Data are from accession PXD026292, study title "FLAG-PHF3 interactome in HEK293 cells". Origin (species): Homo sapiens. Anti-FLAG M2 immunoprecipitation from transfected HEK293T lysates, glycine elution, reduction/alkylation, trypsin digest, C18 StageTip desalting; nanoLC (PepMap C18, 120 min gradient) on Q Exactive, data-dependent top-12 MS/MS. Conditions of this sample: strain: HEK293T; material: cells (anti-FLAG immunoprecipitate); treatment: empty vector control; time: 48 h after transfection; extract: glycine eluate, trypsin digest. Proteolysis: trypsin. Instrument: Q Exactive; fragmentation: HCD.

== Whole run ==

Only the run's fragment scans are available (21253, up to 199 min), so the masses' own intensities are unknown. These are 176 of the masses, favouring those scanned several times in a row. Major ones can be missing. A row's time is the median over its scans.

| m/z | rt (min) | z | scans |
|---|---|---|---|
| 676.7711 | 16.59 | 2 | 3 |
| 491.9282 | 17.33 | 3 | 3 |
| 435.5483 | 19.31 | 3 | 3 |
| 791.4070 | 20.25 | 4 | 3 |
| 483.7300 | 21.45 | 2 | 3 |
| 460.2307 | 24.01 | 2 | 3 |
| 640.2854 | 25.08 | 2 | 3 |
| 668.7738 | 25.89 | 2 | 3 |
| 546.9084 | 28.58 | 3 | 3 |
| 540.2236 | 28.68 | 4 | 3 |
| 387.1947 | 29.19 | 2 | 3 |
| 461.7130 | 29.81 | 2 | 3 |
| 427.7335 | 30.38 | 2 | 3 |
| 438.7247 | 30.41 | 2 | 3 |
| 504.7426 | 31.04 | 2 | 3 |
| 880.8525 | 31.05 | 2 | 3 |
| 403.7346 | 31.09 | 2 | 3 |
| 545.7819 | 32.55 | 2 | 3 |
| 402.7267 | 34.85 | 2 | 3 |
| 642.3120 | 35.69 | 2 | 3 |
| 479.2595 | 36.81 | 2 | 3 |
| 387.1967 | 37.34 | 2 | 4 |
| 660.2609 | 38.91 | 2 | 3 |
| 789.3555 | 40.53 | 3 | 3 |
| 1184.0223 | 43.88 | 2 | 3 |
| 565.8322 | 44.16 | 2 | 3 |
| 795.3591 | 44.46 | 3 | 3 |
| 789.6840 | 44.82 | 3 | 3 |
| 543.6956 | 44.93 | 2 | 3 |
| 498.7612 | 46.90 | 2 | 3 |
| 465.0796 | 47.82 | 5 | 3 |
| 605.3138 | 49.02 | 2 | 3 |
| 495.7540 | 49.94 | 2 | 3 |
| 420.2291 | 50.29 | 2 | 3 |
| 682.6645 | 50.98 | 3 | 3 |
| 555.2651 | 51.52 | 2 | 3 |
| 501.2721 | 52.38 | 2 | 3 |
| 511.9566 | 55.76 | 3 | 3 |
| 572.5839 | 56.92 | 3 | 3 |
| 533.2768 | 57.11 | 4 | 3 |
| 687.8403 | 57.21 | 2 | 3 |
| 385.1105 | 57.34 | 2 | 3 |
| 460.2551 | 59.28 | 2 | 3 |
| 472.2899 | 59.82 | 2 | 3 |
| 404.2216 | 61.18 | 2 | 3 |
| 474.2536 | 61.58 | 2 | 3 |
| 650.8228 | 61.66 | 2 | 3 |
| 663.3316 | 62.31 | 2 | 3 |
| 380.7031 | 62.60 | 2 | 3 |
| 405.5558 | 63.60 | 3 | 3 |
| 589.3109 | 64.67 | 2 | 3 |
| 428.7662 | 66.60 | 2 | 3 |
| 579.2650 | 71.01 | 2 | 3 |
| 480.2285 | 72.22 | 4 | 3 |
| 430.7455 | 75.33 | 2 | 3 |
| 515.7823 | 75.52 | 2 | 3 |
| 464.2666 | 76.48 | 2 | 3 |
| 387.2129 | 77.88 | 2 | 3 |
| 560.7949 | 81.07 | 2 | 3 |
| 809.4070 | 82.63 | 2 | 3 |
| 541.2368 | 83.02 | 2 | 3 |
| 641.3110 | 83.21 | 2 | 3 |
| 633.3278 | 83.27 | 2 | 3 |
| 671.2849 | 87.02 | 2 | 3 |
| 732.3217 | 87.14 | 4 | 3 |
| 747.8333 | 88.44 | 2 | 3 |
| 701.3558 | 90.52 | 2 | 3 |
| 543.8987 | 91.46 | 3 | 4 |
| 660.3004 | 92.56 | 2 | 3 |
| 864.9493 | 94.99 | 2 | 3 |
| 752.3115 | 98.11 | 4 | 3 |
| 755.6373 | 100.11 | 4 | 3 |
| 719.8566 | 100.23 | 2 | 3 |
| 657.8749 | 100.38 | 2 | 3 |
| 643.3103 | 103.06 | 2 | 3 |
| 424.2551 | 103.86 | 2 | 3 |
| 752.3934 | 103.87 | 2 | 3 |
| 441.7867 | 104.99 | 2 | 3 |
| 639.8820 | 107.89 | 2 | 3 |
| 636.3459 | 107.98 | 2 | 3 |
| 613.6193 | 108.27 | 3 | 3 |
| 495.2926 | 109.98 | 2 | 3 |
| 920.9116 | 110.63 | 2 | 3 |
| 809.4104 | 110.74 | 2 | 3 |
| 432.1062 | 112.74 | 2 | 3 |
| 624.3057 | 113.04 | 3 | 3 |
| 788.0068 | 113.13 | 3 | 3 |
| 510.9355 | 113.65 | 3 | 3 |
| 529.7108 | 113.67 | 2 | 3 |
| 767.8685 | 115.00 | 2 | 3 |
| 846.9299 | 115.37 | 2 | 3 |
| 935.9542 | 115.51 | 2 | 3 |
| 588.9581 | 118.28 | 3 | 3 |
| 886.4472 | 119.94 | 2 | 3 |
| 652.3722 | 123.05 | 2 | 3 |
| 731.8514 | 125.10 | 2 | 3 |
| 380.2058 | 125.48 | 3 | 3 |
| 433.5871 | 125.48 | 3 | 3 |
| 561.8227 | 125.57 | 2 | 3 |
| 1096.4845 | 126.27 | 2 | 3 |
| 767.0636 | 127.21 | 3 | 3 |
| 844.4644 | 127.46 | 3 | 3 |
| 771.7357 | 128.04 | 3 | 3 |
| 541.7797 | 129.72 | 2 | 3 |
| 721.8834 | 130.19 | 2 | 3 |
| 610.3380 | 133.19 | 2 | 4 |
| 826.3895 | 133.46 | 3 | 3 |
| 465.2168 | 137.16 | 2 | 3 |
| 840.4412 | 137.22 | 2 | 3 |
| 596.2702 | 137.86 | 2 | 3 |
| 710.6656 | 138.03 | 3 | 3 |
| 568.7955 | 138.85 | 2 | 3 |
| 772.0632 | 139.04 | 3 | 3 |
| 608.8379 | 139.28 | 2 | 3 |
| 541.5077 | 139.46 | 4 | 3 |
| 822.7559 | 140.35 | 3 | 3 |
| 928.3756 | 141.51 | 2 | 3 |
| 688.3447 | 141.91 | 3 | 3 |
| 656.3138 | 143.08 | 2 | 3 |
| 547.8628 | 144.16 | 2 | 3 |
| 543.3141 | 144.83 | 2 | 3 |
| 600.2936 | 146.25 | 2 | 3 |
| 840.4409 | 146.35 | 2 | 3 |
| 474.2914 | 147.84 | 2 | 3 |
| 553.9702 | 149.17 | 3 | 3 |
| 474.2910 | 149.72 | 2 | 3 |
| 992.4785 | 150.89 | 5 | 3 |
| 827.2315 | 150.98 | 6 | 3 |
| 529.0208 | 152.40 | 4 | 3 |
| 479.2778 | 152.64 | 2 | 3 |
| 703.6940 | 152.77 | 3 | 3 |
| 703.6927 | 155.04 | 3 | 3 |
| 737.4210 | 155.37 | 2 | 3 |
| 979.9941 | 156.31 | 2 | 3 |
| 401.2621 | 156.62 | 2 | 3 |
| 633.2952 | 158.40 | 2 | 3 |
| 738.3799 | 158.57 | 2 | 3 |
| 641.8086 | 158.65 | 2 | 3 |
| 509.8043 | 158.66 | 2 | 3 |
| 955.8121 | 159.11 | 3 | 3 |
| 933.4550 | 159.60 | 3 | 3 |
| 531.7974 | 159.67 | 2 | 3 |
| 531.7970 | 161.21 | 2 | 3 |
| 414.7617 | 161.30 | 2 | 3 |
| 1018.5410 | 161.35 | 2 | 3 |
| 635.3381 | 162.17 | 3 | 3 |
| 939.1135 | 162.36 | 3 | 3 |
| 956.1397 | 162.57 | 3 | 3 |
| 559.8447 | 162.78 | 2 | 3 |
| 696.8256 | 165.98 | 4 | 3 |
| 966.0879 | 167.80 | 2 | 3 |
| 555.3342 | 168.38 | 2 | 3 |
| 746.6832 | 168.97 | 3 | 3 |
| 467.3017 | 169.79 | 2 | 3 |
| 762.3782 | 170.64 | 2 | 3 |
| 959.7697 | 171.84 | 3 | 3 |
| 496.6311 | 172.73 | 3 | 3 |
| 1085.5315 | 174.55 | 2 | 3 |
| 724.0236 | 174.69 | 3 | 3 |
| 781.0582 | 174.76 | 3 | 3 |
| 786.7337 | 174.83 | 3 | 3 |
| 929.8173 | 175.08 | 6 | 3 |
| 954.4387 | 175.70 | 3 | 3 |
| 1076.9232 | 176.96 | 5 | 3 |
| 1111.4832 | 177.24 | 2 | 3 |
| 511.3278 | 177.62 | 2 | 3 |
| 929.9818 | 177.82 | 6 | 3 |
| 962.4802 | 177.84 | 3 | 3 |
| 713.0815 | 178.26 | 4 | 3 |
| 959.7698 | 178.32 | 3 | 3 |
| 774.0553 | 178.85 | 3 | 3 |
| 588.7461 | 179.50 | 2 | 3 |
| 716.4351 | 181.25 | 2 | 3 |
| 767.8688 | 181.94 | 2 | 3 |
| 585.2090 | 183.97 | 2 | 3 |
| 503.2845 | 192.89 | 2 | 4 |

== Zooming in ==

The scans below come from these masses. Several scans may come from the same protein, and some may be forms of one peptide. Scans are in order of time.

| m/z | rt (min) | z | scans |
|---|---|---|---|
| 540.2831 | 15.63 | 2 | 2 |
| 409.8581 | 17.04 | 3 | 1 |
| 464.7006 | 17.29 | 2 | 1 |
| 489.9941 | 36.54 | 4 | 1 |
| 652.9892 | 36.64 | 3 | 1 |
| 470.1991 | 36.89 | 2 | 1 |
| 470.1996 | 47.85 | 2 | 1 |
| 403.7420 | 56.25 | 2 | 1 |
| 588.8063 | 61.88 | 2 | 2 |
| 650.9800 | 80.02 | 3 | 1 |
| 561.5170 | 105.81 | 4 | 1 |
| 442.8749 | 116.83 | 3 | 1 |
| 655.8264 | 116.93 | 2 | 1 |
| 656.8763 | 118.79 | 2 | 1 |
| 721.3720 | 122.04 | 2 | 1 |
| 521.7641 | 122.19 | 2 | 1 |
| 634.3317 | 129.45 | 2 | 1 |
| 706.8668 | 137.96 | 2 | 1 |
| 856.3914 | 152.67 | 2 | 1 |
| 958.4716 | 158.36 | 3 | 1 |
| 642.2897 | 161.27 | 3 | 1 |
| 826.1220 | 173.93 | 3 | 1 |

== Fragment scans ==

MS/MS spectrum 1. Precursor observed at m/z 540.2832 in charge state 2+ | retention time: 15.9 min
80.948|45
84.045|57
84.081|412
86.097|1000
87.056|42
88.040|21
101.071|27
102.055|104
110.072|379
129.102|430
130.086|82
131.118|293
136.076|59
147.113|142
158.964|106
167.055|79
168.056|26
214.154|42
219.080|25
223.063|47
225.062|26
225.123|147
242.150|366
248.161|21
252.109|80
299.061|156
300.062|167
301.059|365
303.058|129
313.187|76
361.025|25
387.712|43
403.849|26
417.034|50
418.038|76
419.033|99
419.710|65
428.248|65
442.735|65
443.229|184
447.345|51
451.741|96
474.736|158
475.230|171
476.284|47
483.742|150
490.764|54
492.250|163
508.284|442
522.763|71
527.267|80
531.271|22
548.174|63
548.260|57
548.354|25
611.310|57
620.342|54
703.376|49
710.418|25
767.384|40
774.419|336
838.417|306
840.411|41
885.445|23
Leading candidate: IQAM[Oxidation]KPM[Oxidation]TK [very strong, 99%]
Ions assigned:
ion	m/z
y1	147.11
y2	248.16
y4	492.25
y5	620.34
y6	767.38
y7	838.42
y7++	419.71
y8++	483.74
b2	242.15
b3	313.19
y1-H2O	129.10
y1-NH3	130.09
y4-CH4SO	428.25
y7-CH4SO	774.42
y7-CH4SO++	387.71
y8-CH4SO++	451.74
y8-H2O++	474.74
b2-NH3	225.12
a2	214.15
prec-CH4SO++	508.28
internal QAM[Oxidation]K	475.23
immonium Q-NH3	84.05
immonium K-NH3	84.08
immonium L/I	86.10
immonium Q	101.07

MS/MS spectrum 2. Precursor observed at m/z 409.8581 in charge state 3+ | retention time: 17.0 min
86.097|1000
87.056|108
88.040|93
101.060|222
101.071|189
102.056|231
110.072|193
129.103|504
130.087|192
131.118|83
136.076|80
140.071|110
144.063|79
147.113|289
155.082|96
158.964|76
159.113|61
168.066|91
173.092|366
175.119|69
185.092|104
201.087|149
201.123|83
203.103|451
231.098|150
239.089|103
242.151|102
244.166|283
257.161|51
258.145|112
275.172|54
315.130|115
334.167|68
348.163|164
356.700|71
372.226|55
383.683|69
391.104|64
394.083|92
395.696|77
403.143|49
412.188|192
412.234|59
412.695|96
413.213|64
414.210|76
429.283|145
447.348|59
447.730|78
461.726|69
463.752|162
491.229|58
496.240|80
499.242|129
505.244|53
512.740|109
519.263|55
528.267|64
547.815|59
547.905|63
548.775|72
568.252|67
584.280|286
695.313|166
Leading candidate: TEGDLQGDHQK [very strong, 99%]
Ions assigned:
ion	m/z
y1	147.11
y2	275.17
y3	412.23
y5	584.28
y7++	413.21
y9++	499.24
b2	231.10
b4	403.14
y1-H2O	129.10
y1-NH3	130.09
y2-H2O	257.16
y2-NH3	258.15
y6-NH3	695.31
y6-NH3++	348.16
y8-H2O++	461.73
a2	203.10
immonium L/I	86.10
immonium D	88.04
immonium Q	101.07
immonium E	102.06
immonium H	110.07

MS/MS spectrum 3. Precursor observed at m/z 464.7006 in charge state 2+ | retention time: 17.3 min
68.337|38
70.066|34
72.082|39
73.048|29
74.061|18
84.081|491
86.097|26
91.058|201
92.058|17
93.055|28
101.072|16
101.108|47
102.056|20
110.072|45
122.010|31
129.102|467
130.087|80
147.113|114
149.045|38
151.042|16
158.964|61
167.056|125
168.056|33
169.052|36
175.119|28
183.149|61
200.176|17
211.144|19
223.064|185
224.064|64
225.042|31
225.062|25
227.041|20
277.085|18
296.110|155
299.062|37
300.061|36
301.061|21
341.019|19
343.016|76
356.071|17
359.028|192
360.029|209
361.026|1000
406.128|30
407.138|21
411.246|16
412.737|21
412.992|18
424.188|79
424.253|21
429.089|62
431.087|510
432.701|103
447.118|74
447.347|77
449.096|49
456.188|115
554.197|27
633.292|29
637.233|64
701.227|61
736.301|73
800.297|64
Leading candidate: KVM[Oxidation]EEC[Methylthio]K [strong, 90%]
Ions assigned:
ion	m/z
y1	147.11
y2	296.11
y4	554.20
y5	701.23
y6	800.30
b5	633.29
y1-H2O	129.10
y1-NH3	130.09
y3-H2O	407.14
y5-CH4SO	637.23
y6-CH4SO	736.30
b2-NH3	211.14
a1	101.11
a2	200.18
prec-CH4SO++	432.70
prec-NH3++	456.19
immonium V	72.08
immonium K-NH3	84.08
immonium E	102.06

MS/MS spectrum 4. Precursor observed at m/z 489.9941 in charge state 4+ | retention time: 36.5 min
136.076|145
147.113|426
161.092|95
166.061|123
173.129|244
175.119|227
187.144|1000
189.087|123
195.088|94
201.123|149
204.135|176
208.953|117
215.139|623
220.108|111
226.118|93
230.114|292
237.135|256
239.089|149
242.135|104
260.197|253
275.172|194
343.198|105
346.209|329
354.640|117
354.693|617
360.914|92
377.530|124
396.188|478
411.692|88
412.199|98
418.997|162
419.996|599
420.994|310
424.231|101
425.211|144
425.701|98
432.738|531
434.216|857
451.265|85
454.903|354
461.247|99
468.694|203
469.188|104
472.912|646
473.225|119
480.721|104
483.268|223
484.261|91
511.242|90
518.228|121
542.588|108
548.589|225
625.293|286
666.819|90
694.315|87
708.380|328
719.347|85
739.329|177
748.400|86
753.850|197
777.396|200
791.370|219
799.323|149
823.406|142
Leading candidate: TLVHSSSDGHIDPQHAAGK [very strong, 99%]
Ions assigned:
ion	m/z
y1	147.11
y2	204.14
y3	275.17
y4	346.21
y5	483.27
y5++	242.14
y7	708.38
y7++	354.69
y8	823.41
y11+++	377.53
y13++	666.82
y15++	753.85
y16+++	548.59
y16++++	411.69
b2	215.14
b4	451.27
b10++	511.24
b12++	625.29
a2	187.14
internal PQHA	434.22

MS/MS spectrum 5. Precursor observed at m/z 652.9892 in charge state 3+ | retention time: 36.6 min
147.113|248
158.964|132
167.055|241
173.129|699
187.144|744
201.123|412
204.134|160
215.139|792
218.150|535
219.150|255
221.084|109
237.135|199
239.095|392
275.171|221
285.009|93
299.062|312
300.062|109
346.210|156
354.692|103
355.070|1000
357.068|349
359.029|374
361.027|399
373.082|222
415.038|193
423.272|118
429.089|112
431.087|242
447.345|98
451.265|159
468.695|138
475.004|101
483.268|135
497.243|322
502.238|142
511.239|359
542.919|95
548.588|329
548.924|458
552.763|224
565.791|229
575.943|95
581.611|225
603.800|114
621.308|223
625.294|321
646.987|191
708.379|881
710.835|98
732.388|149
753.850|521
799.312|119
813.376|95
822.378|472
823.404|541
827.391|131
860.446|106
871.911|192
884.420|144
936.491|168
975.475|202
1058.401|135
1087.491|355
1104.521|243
Same neutral mass as scan 4, in a different charge state and at about the same time. The peaks in common include scan 4's y3, y4, y5, y7, y7++, y8, y15++ and y16+++.
Leading candidate: TLVHSSSDGHIDPQHAAGK [very strong, 99%]
Ions assigned:
ion	m/z
y1	147.11
y2	204.13
y3	275.17
y4	346.21
y5	483.27
y7	708.38
y7++	354.69
y8	823.40
y9	936.49
y11++	565.79
y15++	753.85
y16++	822.38
y16+++	548.59
y17++	871.91
y17+++	581.61
b2	215.14
b4	451.27
b8	827.39
b9	884.42
b10++	511.24
b12++	625.29
y16-H2O++	813.38
b10-H2O++	502.24
a2	187.14
a4	423.27
prec-H2O+++	646.99
internal VH	237.14
y16+++ M+1	548.92

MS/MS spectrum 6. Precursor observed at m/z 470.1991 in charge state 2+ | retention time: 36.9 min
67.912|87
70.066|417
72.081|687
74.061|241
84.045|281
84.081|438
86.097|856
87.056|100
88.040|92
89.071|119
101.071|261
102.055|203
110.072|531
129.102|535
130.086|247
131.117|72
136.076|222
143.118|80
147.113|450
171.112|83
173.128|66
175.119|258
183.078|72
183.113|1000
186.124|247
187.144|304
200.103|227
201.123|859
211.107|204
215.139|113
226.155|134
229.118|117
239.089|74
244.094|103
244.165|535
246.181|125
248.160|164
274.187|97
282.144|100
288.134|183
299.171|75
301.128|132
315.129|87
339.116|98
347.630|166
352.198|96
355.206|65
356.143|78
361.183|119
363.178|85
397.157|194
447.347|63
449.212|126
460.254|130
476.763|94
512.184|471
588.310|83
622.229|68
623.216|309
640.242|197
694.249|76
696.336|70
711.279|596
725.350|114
Leading candidate: EVAQDC[Methylthio]TK [very strong, 99%]
Ions assigned:
ion	m/z
y1	147.11
y2	248.16
y3	397.16
y4	512.18
y5	640.24
y6	711.28
y6++	356.14
b2	229.12
y1-H2O	129.10
y1-NH3	130.09
y5-H2O	622.23
y5-NH3	623.22
y6-NH3	694.25
y6-NH3++	347.63
b2-H2O	211.11
b3-H2O	282.14
a1	102.06
a2	201.12
internal VAQ	299.17
internal AQD	315.13
immonium V	72.08
immonium T	74.06
immonium E-H2O	84.05
immonium K-NH3	84.08
immonium D	88.04
immonium Q	101.07

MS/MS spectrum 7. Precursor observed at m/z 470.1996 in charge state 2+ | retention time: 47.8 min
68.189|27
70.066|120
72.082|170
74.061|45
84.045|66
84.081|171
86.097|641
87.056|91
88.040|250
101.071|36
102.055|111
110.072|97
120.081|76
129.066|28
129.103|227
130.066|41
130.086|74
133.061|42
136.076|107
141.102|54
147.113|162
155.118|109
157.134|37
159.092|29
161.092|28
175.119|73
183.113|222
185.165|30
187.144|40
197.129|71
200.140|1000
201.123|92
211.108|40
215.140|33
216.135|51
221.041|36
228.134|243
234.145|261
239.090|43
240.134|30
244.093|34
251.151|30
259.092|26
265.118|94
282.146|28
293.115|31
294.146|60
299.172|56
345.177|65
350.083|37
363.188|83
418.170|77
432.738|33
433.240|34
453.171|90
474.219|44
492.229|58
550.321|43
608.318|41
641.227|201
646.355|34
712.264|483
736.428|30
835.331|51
Leading candidate: NLAC[Methylthio]EESK [very strong, 99%]
Ions assigned:
ion	m/z
y1	147.11
y2	234.15
y3	363.19
y4	492.23
y5	641.23
y6	712.26
b2	228.13
b3	299.17
y1-H2O	129.10
y1-NH3	130.09
y2-H2O	216.14
y3-H2O	345.18
y4-H2O	474.22
b2-NH3	211.11
b3-NH3	282.15
a1	87.06
a2	200.14
internal AC[Methylthio]	221.04
internal EE	259.09
internal AC[Methylthio]E	350.08
immonium E-H2O	84.05
immonium K-NH3	84.08
immonium L/I	86.10
immonium E	102.06

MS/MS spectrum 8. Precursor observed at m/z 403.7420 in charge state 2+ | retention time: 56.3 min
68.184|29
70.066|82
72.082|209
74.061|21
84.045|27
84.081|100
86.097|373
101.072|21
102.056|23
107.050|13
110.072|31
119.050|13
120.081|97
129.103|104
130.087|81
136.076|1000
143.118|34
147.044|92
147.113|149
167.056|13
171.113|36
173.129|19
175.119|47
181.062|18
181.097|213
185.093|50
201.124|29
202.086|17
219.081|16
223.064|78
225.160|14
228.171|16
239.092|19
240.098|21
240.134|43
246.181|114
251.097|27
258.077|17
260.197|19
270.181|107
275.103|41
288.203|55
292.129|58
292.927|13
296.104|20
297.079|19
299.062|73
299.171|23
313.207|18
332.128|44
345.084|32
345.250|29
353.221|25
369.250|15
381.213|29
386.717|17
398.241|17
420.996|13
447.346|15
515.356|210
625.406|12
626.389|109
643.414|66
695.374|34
Leading candidate: YQGLVVK [very strong, 99%]
Ions assigned:
ion	m/z
y1	147.11
y2	246.18
y3	345.25
y5	515.36
y6	643.41
b2	292.13
y1-H2O	129.10
y1-NH3	130.09
y2-H2O	228.17
y6-NH3	626.39
b2-NH3	275.10
b3-NH3	332.13
internal GL-CO	143.12
internal GL	171.11
internal GLV	270.18
internal QGL	299.17
internal GLVV	369.25
internal QGLV	398.24
immonium V	72.08
immonium Q-NH3	84.05
immonium K-NH3	84.08
immonium L/I	86.10
immonium Q	101.07
immonium Y	136.08

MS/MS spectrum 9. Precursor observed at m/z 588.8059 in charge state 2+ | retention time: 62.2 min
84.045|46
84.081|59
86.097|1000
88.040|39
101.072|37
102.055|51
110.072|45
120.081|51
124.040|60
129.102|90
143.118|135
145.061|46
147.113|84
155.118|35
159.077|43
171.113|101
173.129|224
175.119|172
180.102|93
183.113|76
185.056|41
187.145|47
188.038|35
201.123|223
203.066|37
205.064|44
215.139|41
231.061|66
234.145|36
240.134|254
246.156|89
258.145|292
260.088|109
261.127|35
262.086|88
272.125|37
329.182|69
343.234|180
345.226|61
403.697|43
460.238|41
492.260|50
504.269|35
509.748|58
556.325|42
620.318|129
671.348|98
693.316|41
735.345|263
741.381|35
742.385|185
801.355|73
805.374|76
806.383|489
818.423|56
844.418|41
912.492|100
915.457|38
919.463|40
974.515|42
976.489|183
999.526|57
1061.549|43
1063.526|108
Leading candidate: LSGLADQM[Oxidation]VAR [very strong, 99%]
Ions assigned:
ion	m/z
y1	175.12
y2	246.16
y3	345.23
y4	492.26
y5	620.32
y6	735.35
y7	806.38
y7++	403.70
y8	919.46
y8++	460.24
y9	976.49
y10	1063.53
b2	201.12
b3	258.15
y6-CH4SO	671.35
y7-CH4SO	742.39
y9-CH4SO	912.49
y10-CH4SO	999.53
b2-H2O	183.11
b3-H2O	240.13
a2	173.13
internal GL-CO	143.12
internal SG	145.06
internal GL	171.11
internal SGLA	329.18
immonium Q-NH3	84.05
immonium L/I	86.10
immonium D	88.04
immonium Q	101.07

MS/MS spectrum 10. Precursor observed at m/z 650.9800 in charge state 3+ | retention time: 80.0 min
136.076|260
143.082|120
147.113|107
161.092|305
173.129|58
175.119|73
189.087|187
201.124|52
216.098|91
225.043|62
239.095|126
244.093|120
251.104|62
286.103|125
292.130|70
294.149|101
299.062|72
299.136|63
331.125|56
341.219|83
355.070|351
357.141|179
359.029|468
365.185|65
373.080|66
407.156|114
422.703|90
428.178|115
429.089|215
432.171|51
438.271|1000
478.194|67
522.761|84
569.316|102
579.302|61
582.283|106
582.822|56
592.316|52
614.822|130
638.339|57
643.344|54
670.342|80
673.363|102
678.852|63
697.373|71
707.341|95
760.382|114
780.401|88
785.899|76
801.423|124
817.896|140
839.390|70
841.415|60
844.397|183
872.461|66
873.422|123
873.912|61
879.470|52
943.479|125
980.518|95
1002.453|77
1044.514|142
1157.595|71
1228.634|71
Leading candidate: TSQDYQALTVHDNLAM[Oxidation]K [very strong, 99%]
Ions assigned:
ion	m/z
y1	147.11
y2	294.15
y3	365.19
y5	592.32
y6	707.34
y7	844.40
y7++	422.70
y9	1044.51
y9++	522.76
y10	1157.60
y10++	579.30
y11	1228.63
y11++	614.82
y12++	678.85
y13++	760.38
y14++	817.90
b2	189.09
b4	432.17
y6-CH4SO	643.34
y7-CH4SO	780.40
y8-CH4SO	879.47
y9-CH4SO	980.52
y11-CH4SO++	582.82
y12-NH3++	670.34
y14-CH4SO++	785.90
b3-H2O	299.14
a2	161.09
internal SQD	331.13
internal QDY	407.16
internal DYQA	478.19
immonium Y	136.08

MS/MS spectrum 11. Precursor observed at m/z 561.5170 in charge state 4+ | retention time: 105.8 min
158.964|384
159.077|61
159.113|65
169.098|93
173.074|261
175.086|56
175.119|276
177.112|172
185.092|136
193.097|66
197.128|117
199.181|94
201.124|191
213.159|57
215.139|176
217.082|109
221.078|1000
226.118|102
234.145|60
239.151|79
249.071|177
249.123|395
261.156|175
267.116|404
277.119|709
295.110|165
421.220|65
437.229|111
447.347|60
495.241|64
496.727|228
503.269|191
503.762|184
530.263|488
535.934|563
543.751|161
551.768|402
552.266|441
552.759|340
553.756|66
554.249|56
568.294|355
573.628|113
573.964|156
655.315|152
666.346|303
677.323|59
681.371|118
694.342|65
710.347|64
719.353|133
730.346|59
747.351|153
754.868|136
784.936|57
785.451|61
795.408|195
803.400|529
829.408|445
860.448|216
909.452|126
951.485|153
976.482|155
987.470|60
Leading candidate: C[Methylthio]VFELPAENDKPHDVEINK [strong, 90%]
Ions assigned:
ion	m/z
y2	261.16
y8	951.49
y12++	719.35
y13++	754.87
y14++	803.40
y14+++	535.93
y15+++	573.63
b2	249.07
y12-H2O++	710.35
a2	221.08
y15+++ M+1	573.96

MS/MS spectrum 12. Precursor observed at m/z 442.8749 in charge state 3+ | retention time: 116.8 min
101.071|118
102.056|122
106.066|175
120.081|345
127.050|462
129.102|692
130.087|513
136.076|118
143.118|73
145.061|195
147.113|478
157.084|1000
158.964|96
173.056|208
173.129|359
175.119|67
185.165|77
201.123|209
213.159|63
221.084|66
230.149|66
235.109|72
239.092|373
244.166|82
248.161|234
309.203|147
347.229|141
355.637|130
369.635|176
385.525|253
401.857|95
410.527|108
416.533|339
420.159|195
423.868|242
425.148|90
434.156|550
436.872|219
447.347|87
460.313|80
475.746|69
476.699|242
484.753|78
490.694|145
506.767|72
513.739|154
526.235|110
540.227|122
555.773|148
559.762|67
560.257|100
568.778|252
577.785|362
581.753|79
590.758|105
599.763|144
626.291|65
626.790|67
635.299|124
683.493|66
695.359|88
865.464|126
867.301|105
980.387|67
Leading candidate: GDGEVLEEIVTK and a calcium ion in place of two protons (+37.947 Da), position not fixed by the fragments [strong, 90%]
Ions assigned:
ion	m/z
y1	147.11
y2	248.16
y3	347.23
y4	460.31
y8++	484.75
y10++	577.79
y10+++	385.53
y11++	635.30
y11+++	423.87
b2	173.06
b8	867.30
b9	980.39
y1-H2O	129.10
y1-NH3	130.09
y2-H2O	230.15
y8-H2O++	475.75
y10-H2O++	568.78
y11-H2O++	626.29
y11-NH3++	626.79
a2	145.06
prec-H2O+++	436.87
immonium E	102.06

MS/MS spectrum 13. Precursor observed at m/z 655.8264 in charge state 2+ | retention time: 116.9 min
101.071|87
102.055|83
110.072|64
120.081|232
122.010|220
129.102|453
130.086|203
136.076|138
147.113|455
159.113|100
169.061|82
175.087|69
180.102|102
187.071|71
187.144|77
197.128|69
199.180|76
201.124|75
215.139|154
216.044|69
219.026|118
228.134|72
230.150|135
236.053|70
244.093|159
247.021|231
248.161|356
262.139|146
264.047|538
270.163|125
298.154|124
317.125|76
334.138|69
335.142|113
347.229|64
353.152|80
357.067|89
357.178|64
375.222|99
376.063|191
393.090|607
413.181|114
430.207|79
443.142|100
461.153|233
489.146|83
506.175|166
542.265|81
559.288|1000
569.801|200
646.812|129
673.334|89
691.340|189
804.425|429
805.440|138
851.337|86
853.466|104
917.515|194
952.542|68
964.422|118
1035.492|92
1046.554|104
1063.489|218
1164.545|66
Compared with scan 12, this peptide measures about 15.96 Da lighter. Shared peaks include that scan's y1, y2 and y3. Shifted by that mass, divided by the ion's charge: that scan's b8 to 851.34, b9 to 964.42, y10++ to 569.80.
Leading candidate: GDGEVLEEIVTK and a sodium ion in place of a proton (+21.982 Da), position not fixed by the fragments [strong, 90%]
Ions assigned:
ion	m/z
y1	147.11
y2	248.16
y3	347.23
y7	853.47
y8	952.54
y10++	569.80
b8	851.34
b9	964.42
b10	1063.49
b11	1164.55
y1-H2O	129.10
y1-NH3	130.09
y2-H2O	230.15
a10	1035.49
prec-H2O++	646.81
immonium E	102.06

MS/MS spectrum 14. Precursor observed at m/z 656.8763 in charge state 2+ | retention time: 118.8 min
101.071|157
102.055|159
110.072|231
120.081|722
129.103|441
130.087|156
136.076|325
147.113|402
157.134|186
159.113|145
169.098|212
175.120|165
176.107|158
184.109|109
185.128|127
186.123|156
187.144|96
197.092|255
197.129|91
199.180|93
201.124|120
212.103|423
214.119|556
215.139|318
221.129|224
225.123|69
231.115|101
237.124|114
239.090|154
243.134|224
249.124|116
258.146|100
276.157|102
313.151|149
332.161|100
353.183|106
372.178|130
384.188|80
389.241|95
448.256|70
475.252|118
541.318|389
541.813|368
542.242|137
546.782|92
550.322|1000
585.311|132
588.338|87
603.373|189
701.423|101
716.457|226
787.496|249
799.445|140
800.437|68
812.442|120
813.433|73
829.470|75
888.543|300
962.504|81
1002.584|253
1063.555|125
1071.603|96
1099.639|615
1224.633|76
Leading candidate: VNPNTALTLLEK [very strong, 99%]
Ions assigned:
ion	m/z
y1	147.11
y2	276.16
y3	389.24
y5	603.37
y6	716.46
y7	787.50
y8	888.54
y9	1002.58
y10	1099.64
y10++	550.32
b2	214.12
y1-H2O	129.10
y1-NH3	130.09
y2-H2O	258.15
y10-H2O++	541.32
y10-NH3++	541.81
b2-NH3	197.09
a2	186.12
internal AL-CO	157.13
internal NP-CO	184.11
internal AL	185.13
internal LT-CO	187.14
internal LT-H2O	197.13
internal NP	212.10
internal LT	215.14
internal LE-H2O	225.12
internal LE	243.13
internal PNT	313.15
internal PNTA	384.19
immonium E	102.06

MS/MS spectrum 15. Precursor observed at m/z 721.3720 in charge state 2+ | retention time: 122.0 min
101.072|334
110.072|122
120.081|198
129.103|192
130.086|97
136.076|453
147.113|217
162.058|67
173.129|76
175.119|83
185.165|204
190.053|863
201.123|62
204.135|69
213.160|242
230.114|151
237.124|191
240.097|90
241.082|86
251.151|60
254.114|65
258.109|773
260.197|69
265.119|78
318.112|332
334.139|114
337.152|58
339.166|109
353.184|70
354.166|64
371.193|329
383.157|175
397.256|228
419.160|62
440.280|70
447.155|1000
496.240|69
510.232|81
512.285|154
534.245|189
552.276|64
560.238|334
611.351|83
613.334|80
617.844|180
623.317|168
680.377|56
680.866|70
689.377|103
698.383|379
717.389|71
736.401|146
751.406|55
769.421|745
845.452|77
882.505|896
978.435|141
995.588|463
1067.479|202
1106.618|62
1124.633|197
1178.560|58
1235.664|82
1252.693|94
Leading candidate: [Acetyl]-M[Oxidation]QEIIASVDHIK [very strong, 99%]
Ions assigned:
ion	m/z
y1	147.11
y2	260.20
y3	397.26
y4	512.29
y5	611.35
y6	698.38
y7	769.42
y8	882.51
y9	995.59
y10	1124.63
y11	1252.69
b1	190.05
b2	318.11
b3	447.16
b4	560.24
y1-H2O	129.10
y1-NH3	130.09
y6-H2O	680.38
y7-H2O	751.41
y10-H2O	1106.62
y11-NH3	1235.66
y11-H2O++	617.84
b2-CH4SO	254.11
b3-CH4SO	383.16
b4-CH4SO	496.24
a1	162.06
a3	419.16
prec-CH4SO++	689.38
internal QE-CO	230.11
internal QE-H2O	240.10
internal HI	251.15
internal QE	258.11
internal QEI-H2O	353.18
internal QEI	371.19
immonium Q	101.07
immonium H	110.07

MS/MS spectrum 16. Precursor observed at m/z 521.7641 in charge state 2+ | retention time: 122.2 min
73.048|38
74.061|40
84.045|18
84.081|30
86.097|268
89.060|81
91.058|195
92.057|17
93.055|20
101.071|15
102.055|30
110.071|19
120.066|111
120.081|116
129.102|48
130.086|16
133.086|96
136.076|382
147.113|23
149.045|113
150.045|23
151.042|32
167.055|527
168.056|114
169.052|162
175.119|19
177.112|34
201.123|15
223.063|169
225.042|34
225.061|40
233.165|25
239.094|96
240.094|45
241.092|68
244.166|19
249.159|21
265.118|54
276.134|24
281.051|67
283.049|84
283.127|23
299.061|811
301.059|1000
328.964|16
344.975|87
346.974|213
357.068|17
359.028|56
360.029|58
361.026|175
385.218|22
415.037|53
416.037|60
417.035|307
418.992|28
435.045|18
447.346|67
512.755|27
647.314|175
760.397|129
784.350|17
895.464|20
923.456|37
Leading candidate: RIDFDLYT [strong, 95%]
Ions assigned:
ion	m/z
y1	120.07
y2	283.13
b3	385.22
b5	647.31
b6	760.40
b7	923.46
y1-H2O	102.06
y2-H2O	265.12
a7	895.46
prec-H2O++	512.76
immonium T	74.06
immonium L/I	86.10
immonium F	120.08
immonium Y	136.08

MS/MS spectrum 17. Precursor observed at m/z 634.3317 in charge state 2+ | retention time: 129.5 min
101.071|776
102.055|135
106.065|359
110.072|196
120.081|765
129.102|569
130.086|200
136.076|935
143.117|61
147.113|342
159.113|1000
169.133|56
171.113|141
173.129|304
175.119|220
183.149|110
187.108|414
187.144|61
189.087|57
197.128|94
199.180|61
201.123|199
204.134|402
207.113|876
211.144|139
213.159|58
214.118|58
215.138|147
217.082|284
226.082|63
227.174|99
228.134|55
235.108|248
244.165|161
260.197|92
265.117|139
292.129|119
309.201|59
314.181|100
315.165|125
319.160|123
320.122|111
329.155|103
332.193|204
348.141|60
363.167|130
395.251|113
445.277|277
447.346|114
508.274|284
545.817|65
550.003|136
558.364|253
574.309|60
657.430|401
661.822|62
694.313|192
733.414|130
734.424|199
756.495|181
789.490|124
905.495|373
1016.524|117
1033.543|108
Leading candidate: AYQC[Methylthio]VVLLQGK [very strong, 99%]
Ions assigned:
ion	m/z
y1	147.11
y2	204.13
y3	332.19
y4	445.28
y5	558.36
y6	657.43
y7	756.50
y8	905.50
b2	235.11
b3	363.17
y1-H2O	129.10
y1-NH3	130.09
y2-NH3	187.11
y3-H2O	314.18
y3-NH3	315.17
y9-NH3	1016.52
a2	207.11
internal C[Methylthio]VV	348.14
immonium Q	101.07
immonium Y	136.08

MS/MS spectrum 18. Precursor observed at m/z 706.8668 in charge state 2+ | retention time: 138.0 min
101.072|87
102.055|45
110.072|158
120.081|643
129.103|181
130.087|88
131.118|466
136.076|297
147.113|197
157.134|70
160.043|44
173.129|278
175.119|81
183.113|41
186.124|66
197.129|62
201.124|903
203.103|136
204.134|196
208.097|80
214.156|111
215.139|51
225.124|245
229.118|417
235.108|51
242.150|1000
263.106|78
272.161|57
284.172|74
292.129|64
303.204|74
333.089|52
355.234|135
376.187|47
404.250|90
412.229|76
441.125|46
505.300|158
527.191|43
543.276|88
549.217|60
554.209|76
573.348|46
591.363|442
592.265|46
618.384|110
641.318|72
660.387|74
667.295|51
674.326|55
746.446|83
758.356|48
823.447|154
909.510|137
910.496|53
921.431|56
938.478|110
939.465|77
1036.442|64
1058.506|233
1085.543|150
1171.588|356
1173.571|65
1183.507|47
Leading candidate: LQLC[Methylthio]YQLTTVGK [very strong, 99%]
Ions assigned:
ion	m/z
y1	147.11
y2	204.13
y3	303.20
y4	404.25
y5	505.30
y6	618.38
y7	746.45
y8	909.51
y9	1058.51
y10	1171.59
b2	242.15
b3	355.23
b5	667.30
y1-H2O	129.10
y1-NH3	130.09
y2-H2O	186.12
y11-H2O++	641.32
b2-NH3	225.12
a2	214.16
internal C[Methylthio]YQ	441.13
internal QLC[Methylthio]Y	554.21
immonium Q	101.07
immonium Y	136.08

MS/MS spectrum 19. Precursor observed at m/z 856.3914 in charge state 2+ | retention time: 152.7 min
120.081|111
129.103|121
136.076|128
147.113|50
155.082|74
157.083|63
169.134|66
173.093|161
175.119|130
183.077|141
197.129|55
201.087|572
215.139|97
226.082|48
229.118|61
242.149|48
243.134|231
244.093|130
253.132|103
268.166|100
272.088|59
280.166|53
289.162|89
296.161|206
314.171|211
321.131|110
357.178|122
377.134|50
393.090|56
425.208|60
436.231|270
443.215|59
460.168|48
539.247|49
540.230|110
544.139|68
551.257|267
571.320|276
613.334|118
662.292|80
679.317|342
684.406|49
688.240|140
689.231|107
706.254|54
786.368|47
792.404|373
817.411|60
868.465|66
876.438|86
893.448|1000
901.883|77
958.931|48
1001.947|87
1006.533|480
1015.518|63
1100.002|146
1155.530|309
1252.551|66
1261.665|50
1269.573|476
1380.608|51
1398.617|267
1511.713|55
Leading candidate: EALENC[Methylthio]ITLQDFNR [very strong, 99%]
Ions assigned:
ion	m/z
y1	175.12
y2	289.16
y3	436.23
y4	551.26
y5	679.32
y6	792.40
y7	893.45
y8	1006.53
y9	1155.53
y10	1269.57
y11	1398.62
y12	1511.71
b2	201.09
b3	314.17
b4	443.22
b6	706.25
y5-NH3	662.29
y10-NH3	1252.55
y11-H2O	1380.61
b2-H2O	183.08
b3-H2O	296.16
b4-H2O	425.21
b5-H2O	539.25
b5-NH3	540.23
b6-H2O	688.24
b6-NH3	689.23
a2	173.09
internal IT-H2O	197.13
internal IT	215.14
internal EN-H2O	226.08
internal LQ	242.15
internal LE	243.13
internal EN	244.09
internal LEN	357.18
internal NC[Methylthio]I	377.13
internal ENC[Methylthio]	393.09
immonium F	120.08

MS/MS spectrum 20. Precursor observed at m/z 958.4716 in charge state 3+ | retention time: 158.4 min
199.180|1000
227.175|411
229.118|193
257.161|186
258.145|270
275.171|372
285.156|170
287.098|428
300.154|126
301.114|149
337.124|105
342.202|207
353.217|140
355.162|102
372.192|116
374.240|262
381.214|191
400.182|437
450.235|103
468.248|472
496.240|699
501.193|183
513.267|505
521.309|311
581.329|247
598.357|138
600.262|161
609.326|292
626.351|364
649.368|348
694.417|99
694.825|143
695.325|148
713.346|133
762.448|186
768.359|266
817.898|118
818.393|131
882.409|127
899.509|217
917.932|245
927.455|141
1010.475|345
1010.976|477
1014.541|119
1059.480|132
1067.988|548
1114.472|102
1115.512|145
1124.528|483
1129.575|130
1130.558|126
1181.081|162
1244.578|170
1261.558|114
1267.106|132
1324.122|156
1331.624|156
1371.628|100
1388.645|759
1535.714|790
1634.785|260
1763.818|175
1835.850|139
Leading candidate: LLDGNLLDGQAEVFGSDDDHIQFVQK [very strong, 99%]
Ions assigned:
ion	m/z
y2	275.17
y3	374.24
y4	521.31
y5	649.37
y6	762.45
y7	899.51
y8	1014.54
y9	1129.58
y11	1331.62
y12	1388.65
y12++	694.83
y13	1535.71
y13++	768.36
y14	1634.79
y14++	817.90
y15	1763.82
y15++	882.41
y16++	917.93
y18++	1010.48
y19++	1067.99
y20++	1124.53
y21++	1181.08
y24++	1324.12
b2	227.18
b3	342.20
b5	513.27
b6	626.35
y2-H2O	257.16
y2-NH3	258.15
y12-NH3	1371.63
y19-NH3++	1059.48
b4-H2O	381.21
b5-NH3	496.24
b6-NH3	609.33
a2	199.18
a6	598.36
internal LD	229.12
internal GNL	285.16
internal DGN	287.10
internal AEV	300.15
internal DGQ	301.11
internal LDGN	400.18
y12++ M+1	695.33
y14++ M+1	818.39
y18++ M+1	1010.98

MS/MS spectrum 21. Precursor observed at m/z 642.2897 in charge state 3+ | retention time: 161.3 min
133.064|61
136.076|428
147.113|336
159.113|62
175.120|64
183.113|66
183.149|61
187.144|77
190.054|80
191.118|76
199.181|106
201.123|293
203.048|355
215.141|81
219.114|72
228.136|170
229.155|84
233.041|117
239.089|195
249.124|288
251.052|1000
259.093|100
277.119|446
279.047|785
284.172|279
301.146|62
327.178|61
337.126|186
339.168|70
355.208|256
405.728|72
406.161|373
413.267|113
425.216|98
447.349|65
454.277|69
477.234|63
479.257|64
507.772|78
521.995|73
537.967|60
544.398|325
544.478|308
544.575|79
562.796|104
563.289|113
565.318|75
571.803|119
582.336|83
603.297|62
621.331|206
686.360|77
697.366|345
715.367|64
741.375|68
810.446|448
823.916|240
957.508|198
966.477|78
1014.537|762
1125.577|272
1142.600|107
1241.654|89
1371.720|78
Leading candidate: C[Methylthio]EFEEVQGFLDQVAHK [very strong, 99%]
Ions assigned:
ion	m/z
y1	147.11
y2	284.17
y3	355.21
y4	454.28
y5	582.34
y6	697.37
y7	810.45
y7++	405.73
y8	957.51
y8++	479.26
y9	1014.54
y9++	507.77
y10	1142.60
y10++	571.80
y11	1241.65
y11++	621.33
y14++	823.92
b2	279.05
y10-NH3	1125.58
y10-H2O++	562.80
y10-NH3++	563.29
y13-H2O++	741.38
a2	251.05
internal VQ	228.14
internal EF-CO	249.12
internal EE	259.09
internal EF	277.12
internal EFE	406.16

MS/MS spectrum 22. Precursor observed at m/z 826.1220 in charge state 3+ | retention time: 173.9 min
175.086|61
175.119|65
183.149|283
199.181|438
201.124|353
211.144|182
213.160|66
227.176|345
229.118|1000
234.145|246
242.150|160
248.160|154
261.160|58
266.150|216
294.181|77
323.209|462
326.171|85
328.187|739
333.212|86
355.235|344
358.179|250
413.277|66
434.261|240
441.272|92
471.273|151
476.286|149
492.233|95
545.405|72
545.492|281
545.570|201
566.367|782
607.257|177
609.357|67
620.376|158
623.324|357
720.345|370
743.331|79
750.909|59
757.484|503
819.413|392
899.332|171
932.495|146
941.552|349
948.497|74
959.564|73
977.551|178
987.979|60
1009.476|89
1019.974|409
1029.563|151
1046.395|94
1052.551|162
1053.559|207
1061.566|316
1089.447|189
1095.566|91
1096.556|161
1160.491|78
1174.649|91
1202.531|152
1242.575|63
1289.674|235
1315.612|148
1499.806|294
Leading candidate: LLQPPAPIM[Oxidation]PLDTNW[Oxidation]PLLTVSK [strong, 85%]
Ions assigned:
ion	m/z
y2	234.15
y3	333.21
y4	434.26
y7	757.48
y8	959.56
y10	1174.65
y11	1289.67
y13	1499.81
y19++	1061.57
b2	227.18
b3	355.24
b6	620.38
b9	977.55
y8-H2O	941.55
y8-H2O++	471.27
y19-CH4SO++	1029.56
y19-H2O++	1052.55
a2	199.18
internal PPA	266.15
internal PLD	326.17
internal PIM[Oxidation]	358.18
internal PPAPI	476.29
internal PPAPIM[Oxidation]	623.32
internal PLDTNW[Oxidation]	743.33

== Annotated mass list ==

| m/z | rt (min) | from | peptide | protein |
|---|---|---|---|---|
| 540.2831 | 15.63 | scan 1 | IQAM[Oxidation]KPM[Oxidation]TK | ARL6IP4 |
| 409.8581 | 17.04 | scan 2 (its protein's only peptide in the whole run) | TEGDLQGDHQK | NDUFAF1 (rests on one peptide) |
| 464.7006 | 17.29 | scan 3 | KVM[Oxidation]EEC[Methylthio]K | VAPB |
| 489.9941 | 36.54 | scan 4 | TLVHSSSDGHIDPQHAAGK | TAB3 |
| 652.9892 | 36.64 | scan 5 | TLVHSSSDGHIDPQHAAGK | TAB3 |
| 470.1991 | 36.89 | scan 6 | EVAQDC[Methylthio]TK | TOMM70 |
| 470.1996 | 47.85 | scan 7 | NLAC[Methylthio]EESK | SMC2 |
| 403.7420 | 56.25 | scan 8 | YQGLVVK | UFL1 (or a close relative) |
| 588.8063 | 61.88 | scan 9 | LSGLADQM[Oxidation]VAR | CD2BP2 |
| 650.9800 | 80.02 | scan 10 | TSQDYQALTVHDNLAM[Oxidation]K | NCAPG |
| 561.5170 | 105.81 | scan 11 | C[Methylthio]VFELPAENDKPHDVEINK | VAPB |
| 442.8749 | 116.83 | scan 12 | GDGEVLEEIVTK plus a calcium ion in place of two protons (+37.947 Da), site not determined | ARL6IP4 |
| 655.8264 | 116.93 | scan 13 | GDGEVLEEIVTK with a sodium ion in place of a proton (+21.982 Da); the site is not settled | ARL6IP4 |
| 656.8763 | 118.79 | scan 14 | VNPNTALTLLEK | EXOC6 |
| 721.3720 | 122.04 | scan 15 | [Acetyl]-M[Oxidation]QEIIASVDHIK | CPSF4 |
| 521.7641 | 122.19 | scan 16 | RIDFDLYT | CD2BP2 |
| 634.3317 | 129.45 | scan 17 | AYQC[Methylthio]VVLLQGK | RARS1 |
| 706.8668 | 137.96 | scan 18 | LQLC[Methylthio]YQLTTVGK | COPA |
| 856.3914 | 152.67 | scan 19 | EALENC[Methylthio]ITLQDFNR | NCAPG |
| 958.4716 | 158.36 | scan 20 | LLDGNLLDGQAEVFGSDDDHIQFVQK | IVNS1ABP |
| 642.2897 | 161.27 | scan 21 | C[Methylthio]EFEEVQGFLDQVAHK | MRPL16 |
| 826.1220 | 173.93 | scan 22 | LLQPPAPIM[Oxidation]PLDTNW[Oxidation]PLLTVSK | COPA |

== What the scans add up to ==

- Scans 1, 12 and 13: 2 peptides of ADP-ribosylation factor-like protein 6-interacting protein 4 (ARL6IP4, Q66PJ3). These scans cover residues 166-174 and 200-211 of its 237 residues.
- Scans 3 and 11: 2 peptides of Vesicle-associated membrane protein-associated protein B/C (VAPB, O95292). These scans cover residues 121-139 and 168-174 of its 243 residues.
- Scans 9 and 16: 2 peptides of CD2 antigen cytoplasmic tail-binding protein 2 (CD2BP2, O95400). These scans cover residues 202-212 and 334-341 of its 341 residues.
- Scans 10 and 19: 2 peptides of Condensin complex subunit 3 (NCAPG, Q9BPX3). These scans cover residues 504-517 and 817-833 of its 1015 residues.
- Scans 18 and 22: 2 peptides of Coatomer subunit alpha (COPA, P53621). These scans cover residues 794-815 and 1010-1021 of its 1224 residues.